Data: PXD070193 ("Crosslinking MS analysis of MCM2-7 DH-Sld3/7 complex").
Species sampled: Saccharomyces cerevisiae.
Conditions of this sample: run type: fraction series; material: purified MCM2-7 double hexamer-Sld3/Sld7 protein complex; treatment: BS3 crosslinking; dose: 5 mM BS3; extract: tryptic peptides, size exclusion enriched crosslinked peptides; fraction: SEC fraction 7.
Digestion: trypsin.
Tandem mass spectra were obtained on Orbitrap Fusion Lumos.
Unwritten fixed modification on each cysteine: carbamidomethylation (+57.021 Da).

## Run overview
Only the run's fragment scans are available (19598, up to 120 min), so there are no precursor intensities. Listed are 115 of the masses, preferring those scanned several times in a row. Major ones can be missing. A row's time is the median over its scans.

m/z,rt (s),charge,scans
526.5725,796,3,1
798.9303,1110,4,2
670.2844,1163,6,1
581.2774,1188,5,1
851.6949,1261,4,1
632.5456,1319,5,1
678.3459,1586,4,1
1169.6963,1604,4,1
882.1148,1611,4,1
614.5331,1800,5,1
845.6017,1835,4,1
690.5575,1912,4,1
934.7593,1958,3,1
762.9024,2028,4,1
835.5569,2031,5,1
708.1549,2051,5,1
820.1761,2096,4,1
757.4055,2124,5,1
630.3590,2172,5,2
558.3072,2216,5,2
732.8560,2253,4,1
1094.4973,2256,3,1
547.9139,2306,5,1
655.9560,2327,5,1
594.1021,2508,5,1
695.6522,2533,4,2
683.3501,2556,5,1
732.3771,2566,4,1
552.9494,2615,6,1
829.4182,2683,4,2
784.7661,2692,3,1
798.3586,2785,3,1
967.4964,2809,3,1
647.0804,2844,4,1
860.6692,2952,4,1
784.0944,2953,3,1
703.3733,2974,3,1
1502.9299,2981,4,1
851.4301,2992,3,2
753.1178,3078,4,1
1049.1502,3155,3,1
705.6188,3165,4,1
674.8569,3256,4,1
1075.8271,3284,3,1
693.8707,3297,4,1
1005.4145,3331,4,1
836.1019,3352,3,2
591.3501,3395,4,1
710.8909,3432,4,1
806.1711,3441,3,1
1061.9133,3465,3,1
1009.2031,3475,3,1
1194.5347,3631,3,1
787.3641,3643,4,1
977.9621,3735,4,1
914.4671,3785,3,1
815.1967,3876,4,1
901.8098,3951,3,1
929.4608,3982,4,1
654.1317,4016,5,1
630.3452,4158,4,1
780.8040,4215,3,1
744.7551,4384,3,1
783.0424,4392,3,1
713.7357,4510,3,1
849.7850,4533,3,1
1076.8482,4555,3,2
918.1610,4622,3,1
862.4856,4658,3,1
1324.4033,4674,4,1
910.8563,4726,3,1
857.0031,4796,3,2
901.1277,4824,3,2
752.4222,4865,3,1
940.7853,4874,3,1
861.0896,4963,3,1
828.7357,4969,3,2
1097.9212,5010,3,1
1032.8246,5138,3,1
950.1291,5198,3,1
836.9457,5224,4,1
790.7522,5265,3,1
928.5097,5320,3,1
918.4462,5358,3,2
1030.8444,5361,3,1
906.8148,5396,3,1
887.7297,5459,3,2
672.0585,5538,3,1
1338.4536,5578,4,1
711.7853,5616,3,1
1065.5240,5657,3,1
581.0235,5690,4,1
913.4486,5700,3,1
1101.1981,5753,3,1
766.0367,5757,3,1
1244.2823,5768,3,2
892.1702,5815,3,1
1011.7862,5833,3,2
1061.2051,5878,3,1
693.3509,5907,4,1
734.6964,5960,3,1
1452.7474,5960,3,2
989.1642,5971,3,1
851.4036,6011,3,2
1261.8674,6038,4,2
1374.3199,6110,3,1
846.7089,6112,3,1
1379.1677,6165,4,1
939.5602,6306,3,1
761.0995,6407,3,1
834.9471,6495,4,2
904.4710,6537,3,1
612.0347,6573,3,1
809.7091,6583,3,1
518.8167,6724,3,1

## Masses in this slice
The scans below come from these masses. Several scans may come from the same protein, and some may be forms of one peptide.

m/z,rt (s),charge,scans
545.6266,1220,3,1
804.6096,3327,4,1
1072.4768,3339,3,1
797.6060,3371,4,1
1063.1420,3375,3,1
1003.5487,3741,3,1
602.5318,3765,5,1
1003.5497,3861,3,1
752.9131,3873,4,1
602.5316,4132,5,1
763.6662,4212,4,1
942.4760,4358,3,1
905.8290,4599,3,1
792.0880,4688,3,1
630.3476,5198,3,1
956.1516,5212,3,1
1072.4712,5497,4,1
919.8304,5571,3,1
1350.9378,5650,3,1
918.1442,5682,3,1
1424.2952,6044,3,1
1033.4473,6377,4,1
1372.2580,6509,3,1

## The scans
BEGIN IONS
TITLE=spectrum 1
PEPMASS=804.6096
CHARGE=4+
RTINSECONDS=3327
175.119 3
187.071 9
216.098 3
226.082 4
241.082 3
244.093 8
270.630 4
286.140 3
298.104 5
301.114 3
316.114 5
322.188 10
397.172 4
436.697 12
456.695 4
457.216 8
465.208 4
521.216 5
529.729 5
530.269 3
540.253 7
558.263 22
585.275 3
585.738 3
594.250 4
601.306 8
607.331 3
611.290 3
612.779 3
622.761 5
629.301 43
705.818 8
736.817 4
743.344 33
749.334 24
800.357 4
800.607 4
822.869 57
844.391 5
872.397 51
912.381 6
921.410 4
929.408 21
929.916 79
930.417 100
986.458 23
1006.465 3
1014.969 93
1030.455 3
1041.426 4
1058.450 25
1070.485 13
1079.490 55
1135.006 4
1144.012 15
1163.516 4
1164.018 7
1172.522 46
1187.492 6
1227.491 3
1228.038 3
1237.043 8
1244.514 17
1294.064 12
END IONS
Peak assignments: 175.119 y1, 322.188 y2, 607.331 y4, 612.779 y9++, 705.818 y10++, 749.334 y11++, 822.869 y12++, 929.916 y14++, 986.458 y15++, 1014.969 y16++, 1079.490 y17++, 1144.012 y18++, 1172.522 y19++, 1237.043 y20++, 1294.064 y21++, 457.216 b4, 558.263 b5, 629.301 b6, 743.344 b7, 436.697 b8++, 929.408 b9, 465.208 b9++, 1058.450 b10, 529.729 b10++, 1187.492 b11, 594.250 b11++, 1244.514 b12, 622.761 b12++, 736.817 b14++, 921.410 y14-NH3++, 1006.465 y16-NH3++, 1070.485 y17-H2O++, 1135.006 y18-H2O++, 1163.516 y19-H2O++, 1164.018 y19-NH3++, 1228.038 y20-H2O++, 540.253 b5-H2O, 270.630 b5-H2O++, 611.290 b6-H2O, 912.381 b9-NH3, 456.695 b9-NH3++, 1041.426 b10-NH3, 521.216 b10-NH3++, 585.738 b11-NH3++, 1227.491 b12-NH3, 530.269 a5, 601.306 a6, 1030.455 a10, 800.357 parent-NH3++++, 187.071 internal-EG, 216.098 internal-NT, 226.082 internal-NE-H2O, 244.093 internal-NE, 286.140 internal-GLD, 298.104 internal-EGE-H2O, 301.114 internal-EGN, 316.114 internal-EGE, 800.607 parent-NH3++++ M+1, 930.417 y14++ M+1
Possible sequences: {"REGNTANEGEEGLDVFSWTEEEEREFR": 0.99}
Source protein: DNA replication licensing factor MCM2 (MCM2, P29469)

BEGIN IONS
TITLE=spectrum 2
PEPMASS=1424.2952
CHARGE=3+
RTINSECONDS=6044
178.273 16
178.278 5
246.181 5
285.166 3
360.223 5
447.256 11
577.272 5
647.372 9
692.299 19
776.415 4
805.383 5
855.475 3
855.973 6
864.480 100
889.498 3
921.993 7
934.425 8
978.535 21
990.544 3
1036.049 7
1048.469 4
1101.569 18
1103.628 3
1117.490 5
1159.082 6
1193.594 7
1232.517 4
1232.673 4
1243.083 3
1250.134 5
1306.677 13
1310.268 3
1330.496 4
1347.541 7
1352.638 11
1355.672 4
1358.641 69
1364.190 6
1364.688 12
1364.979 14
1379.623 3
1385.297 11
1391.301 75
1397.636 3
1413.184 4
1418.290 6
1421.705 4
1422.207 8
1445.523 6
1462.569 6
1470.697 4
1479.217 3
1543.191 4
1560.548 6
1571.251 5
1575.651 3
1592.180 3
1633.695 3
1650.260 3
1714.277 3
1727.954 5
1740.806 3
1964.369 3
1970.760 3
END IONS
Peak assignments: 246.181 y2, 360.223 y3, 447.256 y4, 647.372 y6, 776.415 y7, 889.498 y8, 990.544 y9, 1103.628 y10, 1232.673 y11, 1727.954 y15, 864.480 y15++, 921.993 y16++, 978.535 y17++, 1036.049 y18++, 1101.569 y19++, 1159.082 y20++, 1355.672 y23++, 1413.184 y24++, 1470.697 y25++, 285.166 b2, 577.272 b4, 692.299 b5, 805.383 b6, 934.425 b7, 1048.469 b8, 1330.496 b10, 1445.523 b11, 1560.548 b12, 855.475 y15-H2O++, 855.973 y15-NH3++, 1193.594 y21-H3PO4++, 1250.134 y22-H3PO4++, 1306.677 y23-H3PO4++, 1364.190 y24-H3PO4++, 1421.705 y25-H3PO4++, 1479.217 y26-H3PO4++, 1740.806 y30-H3PO4++, 1117.490 b9-H3PO4, 1232.517 b10-H3PO4, 1347.541 b11-H3PO4, 1462.569 b12-H3PO4, 1575.651 b13-H3PO4, 1970.760 b16-H3PO4, 1391.301 parent-H3PO4+++, 1418.290 parent-NH3+++, 1364.688 y24-H3PO4++ M+1, 1422.207 y25-H3PO4++ M+1
Possible sequences: {"RQYEDLENS(ph)DDDLLS(ph)DMDIDPLREELTLESLSNVK selected as M+1": 0.99}
Source protein: DNA replication licensing factor MCM2 (MCM2, P29469)

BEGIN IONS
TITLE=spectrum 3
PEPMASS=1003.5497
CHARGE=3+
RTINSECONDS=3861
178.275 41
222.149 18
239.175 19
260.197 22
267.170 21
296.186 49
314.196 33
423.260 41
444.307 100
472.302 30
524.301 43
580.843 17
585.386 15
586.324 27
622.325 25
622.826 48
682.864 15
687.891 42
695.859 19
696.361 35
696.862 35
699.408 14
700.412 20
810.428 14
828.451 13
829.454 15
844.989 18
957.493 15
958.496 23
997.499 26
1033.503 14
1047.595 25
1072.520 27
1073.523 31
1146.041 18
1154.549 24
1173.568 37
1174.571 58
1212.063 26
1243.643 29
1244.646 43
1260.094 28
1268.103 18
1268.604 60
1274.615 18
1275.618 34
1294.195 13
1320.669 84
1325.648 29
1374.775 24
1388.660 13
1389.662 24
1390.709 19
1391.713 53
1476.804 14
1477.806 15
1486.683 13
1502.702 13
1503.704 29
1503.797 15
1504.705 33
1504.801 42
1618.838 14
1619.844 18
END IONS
Peak assignments: 423.260 y3, 1320.669 y12, 1047.595 b9, 524.301 b9++, 580.843 b10++, 1374.775 b12, 687.891 b12++, 844.989 b15++
Possible sequences: {"HREVILLADLVDVSKPGEEVEVTGIYK": 0.60}
Source protein: DNA replication licensing factor MCM2 (MCM2, P29469), if the peptide is right

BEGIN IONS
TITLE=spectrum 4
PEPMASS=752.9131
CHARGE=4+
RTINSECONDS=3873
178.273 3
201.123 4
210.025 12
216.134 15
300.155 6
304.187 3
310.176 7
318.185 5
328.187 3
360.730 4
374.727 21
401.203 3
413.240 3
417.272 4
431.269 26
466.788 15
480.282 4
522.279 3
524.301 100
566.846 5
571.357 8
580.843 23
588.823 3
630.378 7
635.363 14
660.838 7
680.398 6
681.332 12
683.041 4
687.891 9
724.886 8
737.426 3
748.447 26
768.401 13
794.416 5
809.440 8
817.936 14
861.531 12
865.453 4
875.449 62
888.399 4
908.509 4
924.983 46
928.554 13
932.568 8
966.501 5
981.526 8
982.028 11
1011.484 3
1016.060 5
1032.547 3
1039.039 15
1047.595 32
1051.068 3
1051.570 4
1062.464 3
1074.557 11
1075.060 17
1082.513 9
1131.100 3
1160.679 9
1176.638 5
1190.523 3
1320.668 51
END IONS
Peak assignments: 310.176 y2, 480.282 y4, 680.398 y6, 809.440 y7, 908.509 y8, 1320.668 y12, 660.838 y12++, 724.886 y13++, 768.401 y14++, 817.936 y15++, 875.449 y16++, 924.983 y17++, 981.526 y18++, 1039.039 y19++, 1074.557 y20++, 1131.100 y21++, 522.279 b4, 635.363 b5, 318.185 b5++, 748.447 b6, 374.727 b6++, 861.531 b7, 431.269 b7++, 932.568 b8, 466.788 b8++, 1047.595 b9, 524.301 b9++, 1160.679 b10, 580.843 b10++, 630.378 b11++, 687.891 b12++, 737.426 b13++, 1051.068 b19++, 201.123 internal-VT, 216.134 internal-SK, 300.155 internal-LAD, 328.187 internal-DLV, 401.203 internal-VDVS, 413.240 internal-LLAD, 982.028 y18++ M+1, 1051.570 b19++ M+1, 1075.060 y20++ M+1
Possible sequences: {"HREVILLADLVDVSKPGEEVEVTGIYK": 0.99}
Source protein: DNA replication licensing factor MCM2 (MCM2, P29469)

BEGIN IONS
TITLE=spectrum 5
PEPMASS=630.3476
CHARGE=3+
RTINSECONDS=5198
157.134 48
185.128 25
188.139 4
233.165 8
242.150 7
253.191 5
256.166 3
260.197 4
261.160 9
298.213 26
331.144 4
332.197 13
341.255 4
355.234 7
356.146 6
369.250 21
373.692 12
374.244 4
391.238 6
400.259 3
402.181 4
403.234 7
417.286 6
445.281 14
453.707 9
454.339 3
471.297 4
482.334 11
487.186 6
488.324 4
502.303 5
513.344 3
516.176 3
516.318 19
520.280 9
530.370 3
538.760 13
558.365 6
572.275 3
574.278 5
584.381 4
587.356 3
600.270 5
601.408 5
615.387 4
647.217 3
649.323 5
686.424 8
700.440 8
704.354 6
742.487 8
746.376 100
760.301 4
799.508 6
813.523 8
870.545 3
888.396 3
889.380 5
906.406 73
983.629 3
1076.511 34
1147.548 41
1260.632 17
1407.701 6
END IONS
Peak assignments: 260.197 y2, 391.238 y3, 520.280 y4, 649.323 y5, 746.376 y6, 373.692 y6++, 906.406 y7, 453.707 y7++, 1076.511 y8, 538.760 y8++, 1147.548 y9, 574.278 y9++, 1260.632 y10, 1407.701 y11, 704.354 y11++, 185.128 b2, 298.213 b3, 369.250 b4, 482.334 b5, 742.487 b7, 813.523 b8, 983.629 b9, 888.396 y7-H2O, 889.380 y7-NH3, 157.134 a2, 341.255 a4, 454.339 a5, 233.165 internal-LF-CO, 242.150 internal-AK(ac), 261.160 internal-LF, 331.144 internal-K(ac)C, 332.197 internal-ALF, 355.234 internal-LAK(ac), 356.146 internal-PEE, 374.244 internal-LFL, 402.181 internal-AK(ac)C, 445.281 internal-LALF, 487.186 internal-PEEM, 502.303 internal-FLAK(ac), 516.176 internal-CPEE, 600.270 internal-PEEML
Possible sequences: {"AILALFLAK(ac)CPEEMLK": 0.90}
Source protein: DNA replication licensing factor MCM2 (MCM2, P29469)

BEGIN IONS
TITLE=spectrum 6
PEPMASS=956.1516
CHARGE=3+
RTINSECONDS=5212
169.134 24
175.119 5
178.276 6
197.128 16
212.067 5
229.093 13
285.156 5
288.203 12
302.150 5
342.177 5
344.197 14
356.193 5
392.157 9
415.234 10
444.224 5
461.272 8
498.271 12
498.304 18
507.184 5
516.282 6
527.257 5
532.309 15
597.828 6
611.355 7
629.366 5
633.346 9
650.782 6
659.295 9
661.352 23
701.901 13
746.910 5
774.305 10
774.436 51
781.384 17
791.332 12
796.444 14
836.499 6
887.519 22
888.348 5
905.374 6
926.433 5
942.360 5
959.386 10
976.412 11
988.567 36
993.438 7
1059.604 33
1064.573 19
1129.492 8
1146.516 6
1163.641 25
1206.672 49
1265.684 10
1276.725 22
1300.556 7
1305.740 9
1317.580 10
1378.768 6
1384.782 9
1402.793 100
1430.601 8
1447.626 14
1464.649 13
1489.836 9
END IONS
Peak assignments: 461.272 y4, 532.309 y5, 661.352 y6, 774.436 y7, 887.519 y8, 988.567 y9, 1059.604 y10, 1206.672 y11, 1305.740 y12, 1402.793 y13, 701.901 y13++, 229.093 b2, 392.157 b3, 507.184 b4, 791.332 b7, 905.374 b8, 976.412 b9, 1146.516 b10, 1317.580 b12, 659.295 b12++, 1464.649 b13, 1384.782 y13-H2O, 212.067 b2-NH3, 774.305 b7-NH3, 888.348 b8-NH3, 959.386 b9-NH3, 1129.492 b10-NH3, 1300.556 b12-NH3, 650.782 b12-NH3++, 1447.626 b13-NH3, 169.134 internal-PV-CO, 197.128 internal-PV, 285.156 internal-K(ac)N, 302.150 internal-GFP, 342.177 internal-NLN, 344.197 internal-FPV, 356.193 internal-NAK(ac), 415.234 internal-PVFA, 516.282 internal-PVFAT, 629.366 internal-PVFATI
Possible sequences: {"NNYDGNLNAK(ac)NGFPVFATIIEANSIK": 0.90}
Source protein: DNA replication licensing factor MCM2 (MCM2, P29469)

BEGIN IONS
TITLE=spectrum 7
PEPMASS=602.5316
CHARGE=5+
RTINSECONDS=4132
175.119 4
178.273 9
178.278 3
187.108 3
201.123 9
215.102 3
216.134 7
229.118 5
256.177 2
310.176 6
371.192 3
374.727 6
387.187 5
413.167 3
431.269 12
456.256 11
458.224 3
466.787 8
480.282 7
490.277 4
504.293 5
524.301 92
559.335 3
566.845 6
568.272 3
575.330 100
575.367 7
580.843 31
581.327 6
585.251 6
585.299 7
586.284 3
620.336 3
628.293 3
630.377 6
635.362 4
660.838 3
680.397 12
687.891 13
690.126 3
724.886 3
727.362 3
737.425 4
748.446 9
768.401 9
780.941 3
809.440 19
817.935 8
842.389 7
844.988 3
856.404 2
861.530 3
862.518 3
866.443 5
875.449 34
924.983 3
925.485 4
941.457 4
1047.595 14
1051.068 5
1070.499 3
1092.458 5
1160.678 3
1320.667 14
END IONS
Same neutral mass as scan 4, at another charge, but 4 min later. The peaks in common include scan 4's y7, y12, y12++, y13++, y14++, y15++, y16++ and y17++.
Peak assignments: 310.176 y2, 480.282 y4, 581.327 y5, 680.397 y6, 809.440 y7, 1320.667 y12, 660.838 y12++, 724.886 y13++, 768.401 y14++, 817.935 y15++, 875.449 y16++, 924.983 y17++, 635.362 b5, 748.446 b6, 374.727 b6++, 861.530 b7, 431.269 b7++, 466.787 b8++, 1047.595 b9, 524.301 b9++, 1160.678 b10, 580.843 b10++, 630.377 b11++, 687.891 b12++, 737.425 b13++, 780.941 b14++, 844.988 b15++, 1051.068 b19++, 866.443 y16-H2O++, 187.108 internal-VS, 201.123 internal-VT, 215.102 internal-VD, 216.134 internal-SK, 229.118 internal-EV, 387.187 internal-EVTG, 413.167 internal-PGEE, 925.485 y17++ M+1
Possible sequences: {"HREVILLADLVDVSKPGEEVEVTGIYK": 0.99}
Source protein: DNA replication licensing factor MCM2 (MCM2, P29469)

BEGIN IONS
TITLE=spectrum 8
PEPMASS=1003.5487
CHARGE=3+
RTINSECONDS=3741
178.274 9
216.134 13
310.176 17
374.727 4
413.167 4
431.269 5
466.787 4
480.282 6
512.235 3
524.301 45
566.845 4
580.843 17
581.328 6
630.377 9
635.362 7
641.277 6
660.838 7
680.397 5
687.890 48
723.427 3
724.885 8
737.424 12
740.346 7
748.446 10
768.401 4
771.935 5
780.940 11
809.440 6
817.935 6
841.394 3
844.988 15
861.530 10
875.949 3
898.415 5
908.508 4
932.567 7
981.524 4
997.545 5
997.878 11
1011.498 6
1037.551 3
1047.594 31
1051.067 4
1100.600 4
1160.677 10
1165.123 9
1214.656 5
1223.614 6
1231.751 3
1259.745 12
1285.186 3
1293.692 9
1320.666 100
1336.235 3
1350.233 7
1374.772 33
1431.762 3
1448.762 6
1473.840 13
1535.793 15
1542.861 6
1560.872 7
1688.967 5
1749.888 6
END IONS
The same neutral mass as scan 4, in a different charge state, but 2 min earlier. Shared peaks include that scan's y7, y8, y12, y12++, y13++, y14++, y15++ and y18++.
Peak assignments: 310.176 y2, 480.282 y4, 581.328 y5, 680.397 y6, 809.440 y7, 908.508 y8, 1037.551 y9, 1223.614 y11, 1320.666 y12, 660.838 y12++, 1448.762 y13, 724.885 y13++, 1535.793 y14, 768.401 y14++, 817.935 y15++, 1749.888 y16, 981.524 y18++, 635.362 b5, 748.446 b6, 374.727 b6++, 861.530 b7, 431.269 b7++, 932.567 b8, 466.787 b8++, 1047.594 b9, 524.301 b9++, 1160.677 b10, 580.843 b10++, 1259.745 b11, 630.377 b11++, 1374.772 b12, 687.890 b12++, 1473.840 b13, 737.424 b13++, 1560.872 b14, 780.940 b14++, 1688.967 b15, 844.988 b15++, 1051.067 b19++, 1100.600 b20++, 1165.123 b21++, 1214.656 b22++, 1293.692 b24++, 1350.233 b25++, 1431.762 b26++, 1542.861 b14-H2O, 771.935 b14-H2O++, 1285.186 b24-NH3++, 1231.751 a11, 997.545 parent-H2O+++, 997.878 parent-NH3+++, 216.134 internal-SK, 413.167 internal-PGEE, 512.235 internal-PGEEV, 641.277 internal-PGEEVE
Possible sequences: {"HREVILLADLVDVSKPGEEVEVTGIYK": 0.99}
Source protein: DNA replication licensing factor MCM2 (MCM2, P29469)

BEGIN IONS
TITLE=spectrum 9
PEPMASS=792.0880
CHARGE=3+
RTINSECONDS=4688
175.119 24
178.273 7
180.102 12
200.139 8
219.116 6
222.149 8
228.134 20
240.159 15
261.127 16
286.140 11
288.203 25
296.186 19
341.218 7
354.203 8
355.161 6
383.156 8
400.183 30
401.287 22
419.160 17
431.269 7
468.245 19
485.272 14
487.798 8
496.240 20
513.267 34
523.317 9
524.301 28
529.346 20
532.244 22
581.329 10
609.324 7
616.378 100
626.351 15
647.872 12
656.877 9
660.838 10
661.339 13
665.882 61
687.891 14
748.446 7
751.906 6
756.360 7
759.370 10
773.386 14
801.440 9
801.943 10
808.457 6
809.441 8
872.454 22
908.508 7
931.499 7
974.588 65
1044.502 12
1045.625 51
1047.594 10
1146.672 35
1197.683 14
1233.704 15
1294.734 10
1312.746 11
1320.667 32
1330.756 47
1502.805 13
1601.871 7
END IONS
Relative to scan 7, this peptide measures about 634.38 Da lighter. The peaks in common include that scan's y5, y7, y12 and y12++.
Peak assignments: 581.329 y5, 809.441 y7, 908.508 y8, 1320.667 y12, 660.838 y12++, 661.339 y12++ M+1
Possible sequences: {"LLADLVDVSKPGEEVEVTGIYK": 0.60}
Source protein: DNA replication licensing factor MCM2 (MCM2, P29469), if the peptide is right

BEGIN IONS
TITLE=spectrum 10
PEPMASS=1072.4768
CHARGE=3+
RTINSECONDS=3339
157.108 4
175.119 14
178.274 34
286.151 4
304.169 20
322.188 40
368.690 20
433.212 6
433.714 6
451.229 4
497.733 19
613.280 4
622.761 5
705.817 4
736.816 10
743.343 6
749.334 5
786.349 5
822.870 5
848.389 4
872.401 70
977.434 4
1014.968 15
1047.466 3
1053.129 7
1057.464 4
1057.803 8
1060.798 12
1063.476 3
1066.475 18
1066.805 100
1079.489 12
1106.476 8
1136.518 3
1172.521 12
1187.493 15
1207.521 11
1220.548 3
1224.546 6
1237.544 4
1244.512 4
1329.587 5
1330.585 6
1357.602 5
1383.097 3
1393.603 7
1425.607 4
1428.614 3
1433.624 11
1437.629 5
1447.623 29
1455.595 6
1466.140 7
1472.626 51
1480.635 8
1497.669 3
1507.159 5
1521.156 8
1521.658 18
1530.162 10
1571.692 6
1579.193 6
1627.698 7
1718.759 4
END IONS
The same neutral mass as scan 1, at another charge and at about the same time. Shared peaks include scan 1's y1, y2, y10++, y11++, y12++, y16++, y17++ and y19++.
Peak assignments: 175.119 y1, 322.188 y2, 451.229 y3, 304.169 y4++, 368.690 y5++, 433.212 y6++, 497.733 y7++, 1224.546 y9, 705.817 y10++, 1497.669 y11, 749.334 y11++, 822.870 y12++, 1014.968 y16++, 1079.489 y17++, 1172.521 y19++, 1329.587 y22++, 1530.162 y26++, 286.151 b2, 743.343 b7, 1187.493 b11, 1244.512 b12, 622.761 b12++, 1357.602 b13, 1472.626 b14, 736.816 b14++, 1571.692 b15, 786.349 b15++, 1718.759 b16, 1383.097 b24++, 1447.623 b25++, 1521.156 b26++, 157.108 y1-H2O, 848.389 y6-NH3, 977.434 y7-NH3, 1106.476 y8-NH3, 1207.521 y9-NH3, 1393.603 y10-NH3, 1480.635 y11-NH3, 1627.698 y12-NH3, 1428.614 y24-NH3++, 1521.658 y26-NH3++, 1455.595 b14-NH3, 1066.475 parent-H2O+++, 1066.805 parent-NH3+++, 433.714 y6++ M+1
Possible sequences: {"REGNTANEGEEGLDVFSWTEEEEREFR": 0.99}
Source protein: DNA replication licensing factor MCM2 (MCM2, P29469)

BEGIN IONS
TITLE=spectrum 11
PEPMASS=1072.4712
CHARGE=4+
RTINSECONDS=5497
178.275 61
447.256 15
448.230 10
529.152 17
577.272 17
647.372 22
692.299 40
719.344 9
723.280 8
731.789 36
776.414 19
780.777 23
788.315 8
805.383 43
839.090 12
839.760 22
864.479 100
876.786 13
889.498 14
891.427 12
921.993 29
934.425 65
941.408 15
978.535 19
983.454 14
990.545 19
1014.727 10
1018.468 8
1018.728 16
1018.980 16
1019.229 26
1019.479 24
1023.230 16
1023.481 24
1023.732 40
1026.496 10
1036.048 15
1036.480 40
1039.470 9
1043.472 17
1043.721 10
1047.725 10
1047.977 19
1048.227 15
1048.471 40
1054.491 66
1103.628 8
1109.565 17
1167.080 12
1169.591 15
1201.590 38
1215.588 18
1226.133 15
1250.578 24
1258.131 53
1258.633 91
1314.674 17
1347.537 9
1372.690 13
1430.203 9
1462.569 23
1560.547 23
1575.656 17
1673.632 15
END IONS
Peak assignments: 447.256 y4, 647.372 y6, 776.414 y7, 889.498 y8, 990.545 y9, 1103.628 y10, 864.479 y15++, 921.993 y16++, 978.535 y17++, 1036.048 y18++, 1109.565 y19++, 1167.080 y20++, 1250.578 y21++, 448.230 b3, 577.272 b4, 692.299 b5, 805.383 b6, 934.425 b7, 1048.471 b8, 1560.547 b12, 780.777 b12++, 1673.632 b13, 1018.728 b24+++, 1201.590 y21-H3PO4++, 1258.131 y22-H3PO4++, 1314.674 y23-H3PO4++, 1347.537 b11-H3PO4, 1462.569 b12-H3PO4, 731.789 b12-H3PO4++, 1575.656 b13-H3PO4, 1047.725 parent-H3PO4++++, 1047.977 parent-H3PO4++++ M+1, 1048.227 parent-H3PO4++++ M+2, 1258.633 y22-H3PO4++ M+1
Possible sequences: {"RQYEDLENS(ph)DDDLLS(ph)DM(ox)DIDPLREELTLESLSNVK selected as M+1": 0.99}
Source protein: DNA replication licensing factor MCM2 (MCM2, P29469)

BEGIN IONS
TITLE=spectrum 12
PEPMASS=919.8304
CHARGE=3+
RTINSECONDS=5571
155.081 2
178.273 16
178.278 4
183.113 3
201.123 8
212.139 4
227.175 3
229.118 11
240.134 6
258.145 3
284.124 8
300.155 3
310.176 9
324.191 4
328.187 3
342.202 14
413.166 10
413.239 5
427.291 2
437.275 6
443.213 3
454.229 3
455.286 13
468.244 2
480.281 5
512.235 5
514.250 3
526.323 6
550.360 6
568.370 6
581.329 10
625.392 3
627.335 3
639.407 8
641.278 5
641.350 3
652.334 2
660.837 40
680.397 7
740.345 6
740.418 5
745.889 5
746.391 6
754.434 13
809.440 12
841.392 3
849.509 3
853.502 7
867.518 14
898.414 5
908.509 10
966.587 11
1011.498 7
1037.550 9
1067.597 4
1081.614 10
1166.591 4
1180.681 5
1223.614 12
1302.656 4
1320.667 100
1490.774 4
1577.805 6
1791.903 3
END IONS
Relative to scan 7, the neutral mass is about 251.15 Da lighter. Recurring here: that scan's y2, y4, y5, y6, y7, y12 and y12++.
Peak assignments: 310.176 y2, 480.281 y4, 581.329 y5, 680.397 y6, 809.440 y7, 908.509 y8, 1037.550 y9, 1166.591 y10, 1223.614 y11, 1320.667 y12, 660.837 y12++, 1490.774 y13, 745.889 y13++, 1577.805 y14, 1791.903 y16, 229.118 b2, 342.202 b3, 455.286 b4, 568.370 b5, 639.407 b6, 754.434 b7, 867.518 b8, 966.587 b9, 1081.614 b10, 1180.681 b11, 1302.656 y12-H2O, 324.191 b3-H2O, 437.275 b4-H2O, 550.360 b5-H2O, 849.509 b8-H2O, 201.123 a2, 427.291 a4, 155.081 internal-PG, 227.175 internal-IL, 240.134 internal-SK(ac)-H2O, 258.145 internal-SK(ac), 284.124 internal-PGE, 300.155 internal-LAD, 328.187 internal-DLV, 413.166 internal-PGEE, 413.239 internal-LLAD, 443.213 internal-DLVD, 454.229 internal-K(ac)PGE, 512.235 internal-PGEEV, 641.278 internal-PGEEVE, 746.391 y13++ M+1
Possible sequences: {"EVILLADLVDVSK(ac)PGEEVEVTGIYK": 0.90}
Source protein: DNA replication licensing factor MCM2 (MCM2, P29469)

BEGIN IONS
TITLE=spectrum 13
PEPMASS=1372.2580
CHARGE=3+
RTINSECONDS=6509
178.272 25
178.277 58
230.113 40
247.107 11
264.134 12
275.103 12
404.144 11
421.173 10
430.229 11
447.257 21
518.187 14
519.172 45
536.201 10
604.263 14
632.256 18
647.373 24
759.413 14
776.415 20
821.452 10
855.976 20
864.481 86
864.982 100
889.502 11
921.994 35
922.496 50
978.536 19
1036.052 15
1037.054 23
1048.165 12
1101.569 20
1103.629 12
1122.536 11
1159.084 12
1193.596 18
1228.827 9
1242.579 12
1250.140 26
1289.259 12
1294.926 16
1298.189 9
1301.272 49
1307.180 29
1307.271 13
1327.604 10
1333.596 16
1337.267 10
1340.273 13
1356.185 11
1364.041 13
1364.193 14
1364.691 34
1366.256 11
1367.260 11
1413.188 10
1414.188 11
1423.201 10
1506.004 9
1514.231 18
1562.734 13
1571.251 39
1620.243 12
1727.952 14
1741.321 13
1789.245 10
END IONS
Peak assignments: 447.257 y4, 647.373 y6, 776.415 y7, 889.502 y8, 1103.629 y10, 759.413 y13++, 1727.952 y15, 864.481 y15++, 921.994 y16++, 978.536 y17++, 1036.052 y18++, 1101.569 y19++, 1159.084 y20++, 1242.579 y21++, 1413.188 y24++, 421.173 b3, 536.201 b4, 430.229 y4-NH3, 855.976 y15-NH3++, 1193.596 y21-H3PO4++, 1250.140 y22-H3PO4++, 1364.193 y24-H3PO4++, 1620.243 y28-H3PO4++, 275.103 b2-NH3, 404.144 b3-NH3, 518.187 b4-H2O, 519.172 b4-NH3, 632.256 b5-NH3, 264.134 a2, 1366.256 parent-H2O+++, 864.982 y15++ M+1, 922.496 y16++ M+1, 1364.691 y24-H3PO4++ M+1
Possible sequences: {"QYEDLEN(deam)S(ph)DDDLLS(ph)DMDIDPLREELTLESLSNVK": 0.55, "QYEDLENS(ph)DDDLLS(ph)DMDIDPLREELTLESLSNVK selected as M+1": 0.30}
Source protein: DNA replication licensing factor MCM2 (MCM2, P29469)

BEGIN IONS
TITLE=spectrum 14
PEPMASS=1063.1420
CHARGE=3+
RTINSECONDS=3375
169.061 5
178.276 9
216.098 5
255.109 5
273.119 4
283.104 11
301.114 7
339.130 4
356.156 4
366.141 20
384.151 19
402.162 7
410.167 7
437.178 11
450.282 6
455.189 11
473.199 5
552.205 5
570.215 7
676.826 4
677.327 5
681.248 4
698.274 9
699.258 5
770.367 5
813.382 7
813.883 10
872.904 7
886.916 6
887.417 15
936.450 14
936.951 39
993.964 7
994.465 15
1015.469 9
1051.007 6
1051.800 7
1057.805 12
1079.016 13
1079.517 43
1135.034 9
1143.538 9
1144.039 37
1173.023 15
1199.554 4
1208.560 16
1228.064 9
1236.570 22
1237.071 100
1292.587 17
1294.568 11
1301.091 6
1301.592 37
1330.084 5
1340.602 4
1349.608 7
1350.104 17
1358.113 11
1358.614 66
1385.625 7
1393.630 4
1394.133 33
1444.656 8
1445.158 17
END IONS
Peak assignments: 450.282 y3, 676.826 y10++, 813.382 y12++, 886.916 y13++, 936.450 y14++, 993.964 y15++, 1079.016 y17++, 1143.538 y18++, 1236.570 y20++, 1301.091 y21++, 1358.113 y22++, 1393.630 y23++, 301.114 b3, 402.162 b4, 473.199 b5, 1135.034 y18-NH3++, 1199.554 y19-NH3++, 1228.064 y20-NH3++, 1292.587 y21-NH3++, 1349.608 y22-NH3++, 169.061 b2-H2O, 283.104 b3-H2O, 384.151 b4-H2O, 455.189 b5-H2O, 570.215 b6-NH3, 698.274 b7-H2O, 699.258 b7-NH3, 273.119 a3, 677.327 y10++ M+1, 813.883 y12++ M+1, 994.465 y15++ M+1, 1350.104 y22-NH3++ M+1
Possible sequences: {"EGNTANEGEEGLDVFSWTEEEEREFRK": 0.99}
Source protein: DNA replication licensing factor MCM2 (MCM2, P29469)

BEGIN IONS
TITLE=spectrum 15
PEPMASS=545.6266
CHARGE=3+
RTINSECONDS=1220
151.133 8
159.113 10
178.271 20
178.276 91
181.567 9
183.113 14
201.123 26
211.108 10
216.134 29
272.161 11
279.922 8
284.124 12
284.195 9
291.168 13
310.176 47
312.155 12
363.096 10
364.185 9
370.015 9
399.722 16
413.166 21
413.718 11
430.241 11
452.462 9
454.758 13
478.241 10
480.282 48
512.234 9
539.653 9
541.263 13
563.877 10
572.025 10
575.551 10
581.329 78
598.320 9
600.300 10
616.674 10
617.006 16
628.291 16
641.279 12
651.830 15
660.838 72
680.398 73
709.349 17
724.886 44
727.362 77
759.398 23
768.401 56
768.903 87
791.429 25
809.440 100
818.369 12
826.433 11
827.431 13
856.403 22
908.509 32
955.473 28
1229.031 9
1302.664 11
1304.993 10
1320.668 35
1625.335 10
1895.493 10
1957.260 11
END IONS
Relative to scan 7, the neutral mass is about 1373.76 Da lighter. The peaks in common include scan 7's y4, y5, y6, y7, y12, y12++, y13++ and y14++. Shifted by that mass, divided by the ion's charge: that scan's b19++ to 364.185 (b7++ here).
Peak assignments: 310.176 y2, 480.282 y4, 581.329 y5, 291.168 y5++, 680.398 y6, 809.440 y7, 908.509 y8, 454.758 y8++, 1320.668 y12, 660.838 y12++, 724.886 y13++, 768.401 y14++, 598.320 b6, 727.362 b7, 364.185 b7++, 826.433 b8, 413.718 b8++, 955.473 b9, 478.241 b9++, 791.429 y7-H2O, 1302.664 y12-H2O, 651.830 y12-H2O++, 759.398 y14-H2O++, 709.349 b7-H2O, 159.113 a2, 183.113 internal-VT-H2O, 201.123 internal-VT, 216.134 internal-SK, 272.161 internal-TGI, 284.124 internal-PGE, 413.166 internal-PGEE, 512.234 internal-PGEEV, 641.279 internal-PGEEVE, 768.903 y14++ M+1
Possible sequences: {"VSKPGEEVEVTGIYK": 0.99}
Source protein: DNA replication licensing factor MCM2 (MCM2, P29469)

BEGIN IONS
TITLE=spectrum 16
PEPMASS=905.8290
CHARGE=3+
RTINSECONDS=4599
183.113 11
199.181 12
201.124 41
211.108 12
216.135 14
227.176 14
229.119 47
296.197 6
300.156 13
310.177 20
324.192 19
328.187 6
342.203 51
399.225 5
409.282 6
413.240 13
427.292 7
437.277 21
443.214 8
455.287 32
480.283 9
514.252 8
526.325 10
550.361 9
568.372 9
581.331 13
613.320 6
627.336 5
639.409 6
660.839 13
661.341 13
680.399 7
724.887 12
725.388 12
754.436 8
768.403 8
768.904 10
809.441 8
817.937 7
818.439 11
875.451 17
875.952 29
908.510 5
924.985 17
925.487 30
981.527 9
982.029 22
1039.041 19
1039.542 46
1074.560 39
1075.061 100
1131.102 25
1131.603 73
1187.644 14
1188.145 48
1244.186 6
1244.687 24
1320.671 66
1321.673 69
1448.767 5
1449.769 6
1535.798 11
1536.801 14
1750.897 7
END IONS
Against scan 12, the neutral mass is about 42.00 Da lighter. The peaks in common include scan 12's y2, y4, y5, y6, y7, y8, y12 and y12++. Moved by the same mass, divided by the ion's charge: that scan's y13 to 1448.767, y13++ to 724.887, y14 to 1535.798.
Peak assignments: 310.177 y2, 480.283 y4, 581.331 y5, 680.399 y6, 809.441 y7, 908.510 y8, 1320.671 y12, 660.839 y12++, 1448.767 y13, 724.887 y13++, 1535.798 y14, 768.403 y14++, 817.937 y15++, 875.451 y16++, 924.985 y17++, 981.527 y18++, 1039.041 y19++, 1074.560 y20++, 1131.102 y21++, 1187.644 y22++, 1244.186 y23++, 229.119 b2, 342.203 b3, 455.287 b4, 568.372 b5, 639.409 b6, 754.436 b7, 211.108 b2-H2O, 324.192 b3-H2O, 437.277 b4-H2O, 550.361 b5-H2O, 201.124 a2, 427.292 a4, 199.181 internal-IL-CO, 216.135 internal-SK, 227.176 internal-IL, 300.156 internal-LAD, 328.187 internal-DLV, 399.225 internal-ADLV, 413.240 internal-LLAD, 443.214 internal-DLVD, 661.341 y12++ M+1, 725.388 y13++ M+1, 768.904 y14++ M+1, 818.439 y15++ M+1, 875.952 y16++ M+1, 925.487 y17++ M+1, 1039.542 y19++ M+1, 1321.673 y12 M+1, 1449.769 y13 M+1, 1536.801 y14 M+1
Possible sequences: {"EVILLADLVDVSKPGEEVEVTGIYK": 0.99}
Source protein: DNA replication licensing factor MCM2 (MCM2, P29469)

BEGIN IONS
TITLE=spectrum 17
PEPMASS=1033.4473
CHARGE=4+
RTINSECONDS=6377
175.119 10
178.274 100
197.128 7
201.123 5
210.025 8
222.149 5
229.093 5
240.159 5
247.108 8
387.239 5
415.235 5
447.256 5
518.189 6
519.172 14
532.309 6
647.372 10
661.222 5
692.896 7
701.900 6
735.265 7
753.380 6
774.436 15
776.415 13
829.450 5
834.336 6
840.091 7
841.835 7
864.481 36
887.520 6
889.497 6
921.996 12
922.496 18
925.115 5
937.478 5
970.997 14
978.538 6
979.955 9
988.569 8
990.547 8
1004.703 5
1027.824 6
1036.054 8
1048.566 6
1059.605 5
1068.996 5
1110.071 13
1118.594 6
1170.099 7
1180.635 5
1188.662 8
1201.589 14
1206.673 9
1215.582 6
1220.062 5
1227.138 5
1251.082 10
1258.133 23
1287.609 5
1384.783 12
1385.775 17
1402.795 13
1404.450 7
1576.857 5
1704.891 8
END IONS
Peak assignments: 447.256 y4, 647.372 y6, 776.415 y7, 889.497 y8, 990.547 y9, 864.481 y15++, 921.996 y16++, 978.538 y17++, 1036.054 y18++, 1404.450 b11, 1201.589 y21-H3PO4++, 1258.133 y22-H3PO4++, 518.189 b4-H2O, 519.172 b4-NH3, 922.496 y16++ M+1
Possible sequences: {"QYEDLENS(ph)DDDLLS(ph)DM(ox)DIDPLREELTLESLSNVK selected as M+1": 0.90}
Source protein: DNA replication licensing factor MCM2 (MCM2, P29469)

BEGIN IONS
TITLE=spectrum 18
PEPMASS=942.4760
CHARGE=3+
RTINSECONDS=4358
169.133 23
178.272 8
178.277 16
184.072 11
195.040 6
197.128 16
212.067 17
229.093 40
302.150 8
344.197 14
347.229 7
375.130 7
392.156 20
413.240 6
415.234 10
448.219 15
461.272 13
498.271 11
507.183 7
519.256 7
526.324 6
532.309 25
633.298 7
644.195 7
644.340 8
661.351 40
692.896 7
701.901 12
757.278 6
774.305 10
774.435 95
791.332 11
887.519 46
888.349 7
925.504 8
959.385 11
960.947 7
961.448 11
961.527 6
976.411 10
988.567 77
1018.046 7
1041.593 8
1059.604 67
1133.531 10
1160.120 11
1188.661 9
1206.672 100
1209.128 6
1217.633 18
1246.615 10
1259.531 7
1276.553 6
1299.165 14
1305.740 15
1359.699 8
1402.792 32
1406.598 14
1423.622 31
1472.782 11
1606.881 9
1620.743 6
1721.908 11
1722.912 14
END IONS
Against scan 6, the neutral mass is about 41.03 Da lighter. Recurring here: that scan's y7, y8, y9, y10, y11, y12, y13 and y13++. Moved by the same mass: that scan's b12 to 1276.553, b13 to 1423.622.
Peak assignments: 347.229 y3, 461.272 y4, 532.309 y5, 661.351 y6, 774.435 y7, 887.519 y8, 988.567 y9, 1059.604 y10, 1206.672 y11, 1305.740 y12, 1402.792 y13, 701.901 y13++, 1606.881 y15, 1721.908 y16, 925.504 y17++, 1018.046 y19++, 1160.120 y22++, 1217.633 y23++, 1299.165 y24++, 229.093 b2, 392.156 b3, 507.183 b4, 791.332 b7, 976.411 b9, 1276.553 b12, 1423.622 b13, 1041.593 y10-H2O, 1188.661 y11-H2O, 692.896 y13-H2O++, 1209.128 y23-NH3++, 212.067 b2-NH3, 375.130 b3-NH3, 774.305 b7-NH3, 888.349 b8-NH3, 959.385 b9-NH3, 1259.531 b12-NH3, 1406.598 b13-NH3, 960.947 b18-H2O++, 961.448 b18-NH3++, 169.133 internal-PV-CO, 197.128 internal-PV, 302.150 internal-GFP, 344.197 internal-FPV, 415.234 internal-PVFA, 448.219 internal-KN(deam)GF, 1722.912 y16 M+1
Possible sequences: {"NNYDGNLNAKN(deam)GFPVFATIIEANSIK": 0.98}
Source protein: DNA replication licensing factor MCM2 (MCM2, P29469)

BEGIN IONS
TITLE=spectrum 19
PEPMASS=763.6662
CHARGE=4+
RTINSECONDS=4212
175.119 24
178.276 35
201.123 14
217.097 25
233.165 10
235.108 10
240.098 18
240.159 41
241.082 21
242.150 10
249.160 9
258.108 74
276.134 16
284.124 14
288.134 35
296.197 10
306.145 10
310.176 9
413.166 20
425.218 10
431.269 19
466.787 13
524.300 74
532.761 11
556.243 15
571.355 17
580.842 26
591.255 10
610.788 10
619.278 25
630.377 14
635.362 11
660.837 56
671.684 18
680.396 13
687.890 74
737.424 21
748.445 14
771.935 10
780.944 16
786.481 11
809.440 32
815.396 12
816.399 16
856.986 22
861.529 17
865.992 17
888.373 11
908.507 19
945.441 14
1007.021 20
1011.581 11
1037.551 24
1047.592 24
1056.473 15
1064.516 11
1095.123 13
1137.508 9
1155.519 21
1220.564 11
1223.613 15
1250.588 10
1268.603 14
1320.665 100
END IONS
Peak assignments: 310.176 y2, 680.396 y6, 809.440 y7, 908.507 y8, 1037.551 y9, 1223.613 y11, 1320.665 y12, 660.837 y12++, 635.362 b5, 748.445 b6, 861.529 b7, 431.269 b7++, 466.787 b8++, 1047.592 b9, 524.300 b9++, 580.842 b10++, 630.377 b11++, 687.890 b12++, 737.424 b13++, 780.944 b14++, 865.992 b15++, 771.935 b14-H2O++, 856.986 b15-H2O++, 201.123 internal-VT, 284.124 internal-PGE, 413.166 internal-PGEE
Possible sequences: {"HREVILLADLVDVSK(ac)PGEEVEVTGIYK selected as M+1": 0.99}
Source protein: DNA replication licensing factor MCM2 (MCM2, P29469)

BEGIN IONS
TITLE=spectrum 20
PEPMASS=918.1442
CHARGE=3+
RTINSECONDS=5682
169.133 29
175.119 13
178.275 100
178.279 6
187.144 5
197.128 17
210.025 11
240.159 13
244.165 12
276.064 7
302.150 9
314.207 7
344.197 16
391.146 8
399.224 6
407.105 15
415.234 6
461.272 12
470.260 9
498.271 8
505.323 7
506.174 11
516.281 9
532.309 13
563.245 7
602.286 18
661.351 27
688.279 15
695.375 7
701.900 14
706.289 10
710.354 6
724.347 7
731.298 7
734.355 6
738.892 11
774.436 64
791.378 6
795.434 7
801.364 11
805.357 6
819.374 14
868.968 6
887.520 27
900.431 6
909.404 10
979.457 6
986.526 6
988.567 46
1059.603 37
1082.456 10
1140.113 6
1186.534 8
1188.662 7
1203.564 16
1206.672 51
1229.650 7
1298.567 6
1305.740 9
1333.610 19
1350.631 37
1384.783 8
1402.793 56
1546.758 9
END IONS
Against scan 6, this peptide measures about 114.02 Da lighter. Shared peaks include scan 6's y7, y8, y9, y10, y11, y12, y13 and y13++.
Peak assignments: 461.272 y4, 532.309 y5, 661.351 y6, 774.436 y7, 887.520 y8, 988.567 y9, 1059.603 y10, 1206.672 y11, 1305.740 y12, 1402.793 y13, 701.900 y13++, 1188.662 y11-H2O, 1384.783 y13-H2O, 795.434 y15-NH3++, 169.133 internal-PV-CO, 197.128 internal-PV, 302.150 internal-GFP, 344.197 internal-FPV, 415.234 internal-PVFA, 516.281 internal-PVFAT
Possible sequences: {"NYDGNLNAK(ac)NGFPVFATIIEANSIK": 0.80, "(ac)-NYDGNLNAKNGFPVFATIIEANSIK": 0.05}
Source protein: DNA replication licensing factor MCM2 (MCM2, P29469)

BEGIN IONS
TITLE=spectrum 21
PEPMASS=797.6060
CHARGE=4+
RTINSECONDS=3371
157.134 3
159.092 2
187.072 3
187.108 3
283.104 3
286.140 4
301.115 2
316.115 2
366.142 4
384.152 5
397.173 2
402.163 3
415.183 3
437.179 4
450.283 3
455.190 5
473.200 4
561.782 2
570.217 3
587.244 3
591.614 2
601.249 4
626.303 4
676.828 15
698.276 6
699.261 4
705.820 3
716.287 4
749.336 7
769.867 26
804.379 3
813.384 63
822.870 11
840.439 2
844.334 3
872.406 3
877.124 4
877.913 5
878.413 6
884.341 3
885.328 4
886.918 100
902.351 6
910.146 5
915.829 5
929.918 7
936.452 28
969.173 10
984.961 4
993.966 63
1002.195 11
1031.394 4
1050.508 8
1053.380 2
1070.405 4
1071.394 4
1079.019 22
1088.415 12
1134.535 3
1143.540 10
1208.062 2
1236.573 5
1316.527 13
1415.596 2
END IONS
The same neutral mass as scan 14, at another charge and at about the same time. Shared peaks include scan 14's y10++, y12++, y13++, y14++, y15++, y17++, y18++ and y20++.
Peak assignments: 450.283 y3, 561.782 y8++, 626.303 y9++, 676.828 y10++, 769.867 y11++, 813.384 y12++, 886.918 y13++, 591.614 y13+++, 936.452 y14++, 993.966 y15++, 1050.508 y16++, 1079.019 y17++, 1143.540 y18++, 1208.062 y19++, 1236.573 y20++, 187.072 b2, 301.115 b3, 402.163 b4, 473.200 b5, 587.244 b6, 716.287 b7, 902.351 b9, 1031.394 b10, 1088.415 b11, 1316.527 b13, 1415.596 b14, 804.379 y12-H2O++, 877.913 y13-H2O++, 878.413 y13-NH3++, 984.961 y15-H2O++, 1134.535 y18-H2O++, 283.104 b3-H2O, 384.152 b4-H2O, 455.190 b5-H2O, 570.217 b6-NH3, 698.276 b7-H2O, 699.261 b7-NH3, 884.341 b9-H2O, 885.328 b9-NH3, 1070.405 b11-H2O, 1071.394 b11-NH3, 286.140 internal-GLD, 316.115 internal-EGE, 415.183 internal-EGLD, 159.092 imm W
Possible sequences: {"EGNTANEGEEGLDVFSWTEEEEREFRK": 0.99}
Source protein: DNA replication licensing factor MCM2 (MCM2, P29469)

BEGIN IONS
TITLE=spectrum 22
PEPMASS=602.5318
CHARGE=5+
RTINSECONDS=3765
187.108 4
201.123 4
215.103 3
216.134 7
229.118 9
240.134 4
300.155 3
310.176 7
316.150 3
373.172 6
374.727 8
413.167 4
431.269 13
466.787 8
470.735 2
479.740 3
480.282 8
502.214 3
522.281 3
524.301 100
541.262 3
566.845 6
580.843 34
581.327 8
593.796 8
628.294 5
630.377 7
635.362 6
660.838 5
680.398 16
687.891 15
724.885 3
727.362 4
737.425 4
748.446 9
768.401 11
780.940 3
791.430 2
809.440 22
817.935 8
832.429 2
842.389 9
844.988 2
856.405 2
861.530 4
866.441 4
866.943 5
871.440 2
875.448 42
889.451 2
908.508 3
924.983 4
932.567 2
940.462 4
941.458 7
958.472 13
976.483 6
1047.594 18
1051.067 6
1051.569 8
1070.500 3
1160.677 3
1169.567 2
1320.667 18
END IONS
Same neutral mass as scan 4, at another charge, but 2 min earlier. The peaks in common include scan 4's y8, y12, y12++, y13++, y14++, y15++, y16++ and y17++.
Peak assignments: 310.176 y2, 480.282 y4, 581.327 y5, 680.398 y6, 809.440 y7, 908.508 y8, 1320.667 y12, 660.838 y12++, 724.885 y13++, 768.401 y14++, 817.935 y15++, 875.448 y16++, 924.983 y17++, 522.281 b4, 635.362 b5, 748.446 b6, 374.727 b6++, 861.530 b7, 431.269 b7++, 932.567 b8, 466.787 b8++, 1047.594 b9, 524.301 b9++, 1160.677 b10, 580.843 b10++, 630.377 b11++, 687.891 b12++, 737.425 b13++, 780.940 b14++, 844.988 b15++, 1051.067 b19++, 791.430 y7-H2O, 866.441 y16-H2O++, 866.943 y16-NH3++, 187.108 internal-VS, 201.123 internal-VT, 215.103 internal-VD, 216.134 internal-SK, 229.118 internal-EV, 300.155 internal-LAD, 413.167 internal-PGEE, 1051.569 b19++ M+1
Possible sequences: {"HREVILLADLVDVSKPGEEVEVTGIYK": 0.99}
Source protein: DNA replication licensing factor MCM2 (MCM2, P29469)

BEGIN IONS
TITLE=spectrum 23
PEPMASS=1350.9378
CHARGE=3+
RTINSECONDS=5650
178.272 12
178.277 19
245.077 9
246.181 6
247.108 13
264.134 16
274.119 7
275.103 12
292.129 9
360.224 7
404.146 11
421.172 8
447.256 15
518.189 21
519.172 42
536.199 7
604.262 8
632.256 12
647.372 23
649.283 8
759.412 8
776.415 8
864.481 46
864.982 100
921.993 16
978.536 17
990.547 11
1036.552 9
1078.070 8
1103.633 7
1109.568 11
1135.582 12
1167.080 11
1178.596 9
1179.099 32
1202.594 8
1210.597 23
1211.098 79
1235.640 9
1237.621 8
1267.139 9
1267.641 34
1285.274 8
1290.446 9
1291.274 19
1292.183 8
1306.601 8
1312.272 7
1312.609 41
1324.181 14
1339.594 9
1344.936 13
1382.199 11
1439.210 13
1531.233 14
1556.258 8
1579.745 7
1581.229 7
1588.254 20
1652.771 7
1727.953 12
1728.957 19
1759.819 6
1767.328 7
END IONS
Peak assignments: 246.181 y2, 360.224 y3, 447.256 y4, 647.372 y6, 776.415 y7, 990.547 y9, 1103.633 y10, 759.412 y13++, 1727.953 y15, 864.481 y15++, 921.993 y16++, 978.536 y17++, 1109.568 y19++, 1167.080 y20++, 1210.597 y21++, 1267.139 y22++, 292.129 b2, 421.172 b3, 536.199 b4, 649.283 b5, 1178.596 y21-CH4SO++, 274.119 b2-H2O, 275.103 b2-NH3, 404.146 b3-NH3, 518.189 b4-H2O, 519.172 b4-NH3, 632.256 b5-NH3, 264.134 a2, 1344.936 parent-NH3+++, 864.982 y15++ M+1, 1179.099 y21-CH4SO++ M+1, 1211.098 y21++ M+1, 1267.641 y22++ M+1, 1728.957 y15 M+1
Possible sequences: {"QYEDLENS(ph)DDDLLSDM(ox)DIDPLREELTLESLSNVK selected as M+1": 0.80, "QYEDLEN(deam)S(ph)DDDLLSDM(ox)DIDPLREELTLESLSNVK": 0.20}
Source protein: DNA replication licensing factor MCM2 (MCM2, P29469)

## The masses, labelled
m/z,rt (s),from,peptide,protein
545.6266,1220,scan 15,VSKPGEEVEVTGIYK,MCM2
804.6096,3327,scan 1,REGNTANEGEEGLDVFSWTEEEEREFR,MCM2
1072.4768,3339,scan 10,REGNTANEGEEGLDVFSWTEEEEREFR,MCM2
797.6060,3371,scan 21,EGNTANEGEEGLDVFSWTEEEEREFRK,MCM2
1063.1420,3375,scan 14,EGNTANEGEEGLDVFSWTEEEEREFRK,MCM2
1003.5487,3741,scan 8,HREVILLADLVDVSKPGEEVEVTGIYK,MCM2
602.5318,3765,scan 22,HREVILLADLVDVSKPGEEVEVTGIYK,MCM2
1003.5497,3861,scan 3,HREVILLADLVDVSKPGEEVEVTGIYK (uncertain),"MCM2, if the peptide is right"
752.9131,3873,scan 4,HREVILLADLVDVSKPGEEVEVTGIYK,MCM2
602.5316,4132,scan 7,HREVILLADLVDVSKPGEEVEVTGIYK,MCM2
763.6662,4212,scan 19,HREVILLADLVDVSK(ac)PGEEVEVTGIYK selected as M+1,MCM2
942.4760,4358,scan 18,NNYDGNLNAKN(deam)GFPVFATIIEANSIK,MCM2
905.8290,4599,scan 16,EVILLADLVDVSKPGEEVEVTGIYK,MCM2
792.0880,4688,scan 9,LLADLVDVSKPGEEVEVTGIYK (uncertain),"MCM2, if the peptide is right"
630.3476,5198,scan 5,AILALFLAK(ac)CPEEMLK,MCM2
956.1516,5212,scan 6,NNYDGNLNAK(ac)NGFPVFATIIEANSIK,MCM2
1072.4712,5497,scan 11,RQYEDLENS(ph)DDDLLS(ph)DM(ox)DIDPLREELTLESLSNVK selected as M+1,MCM2
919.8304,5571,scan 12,EVILLADLVDVSK(ac)PGEEVEVTGIYK,MCM2
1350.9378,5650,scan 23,QYEDLENS(ph)DDDLLSDM(ox)DIDPLREELTLESLSNVK selected as M+1 (uncertain),MCM2
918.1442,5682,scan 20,NYDGNLNAK(ac)NGFPVFATIIEANSIK (site uncertain),MCM2
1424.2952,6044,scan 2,RQYEDLENS(ph)DDDLLS(ph)DMDIDPLREELTLESLSNVK selected as M+1,MCM2
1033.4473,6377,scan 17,QYEDLENS(ph)DDDLLS(ph)DM(ox)DIDPLREELTLESLSNVK selected as M+1,MCM2
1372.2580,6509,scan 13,QYEDLEN(deam)S(ph)DDDLLS(ph)DMDIDPLREELTLESLSNVK (uncertain),MCM2

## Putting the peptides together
- Scans 1, 2, 4, 5, 6, 7, 8, 10, 11, 12, 13, 14, 15, 16, 17, 18, 19, 20, 21, 22 and 23: 10 peptides of DNA replication licensing factor MCM2 (MCM2, P29469). These scans cover residues 156-190, 254-269, 405-457 and 459-486 of its 868 residues. Scans 3 and 9 may belong here too.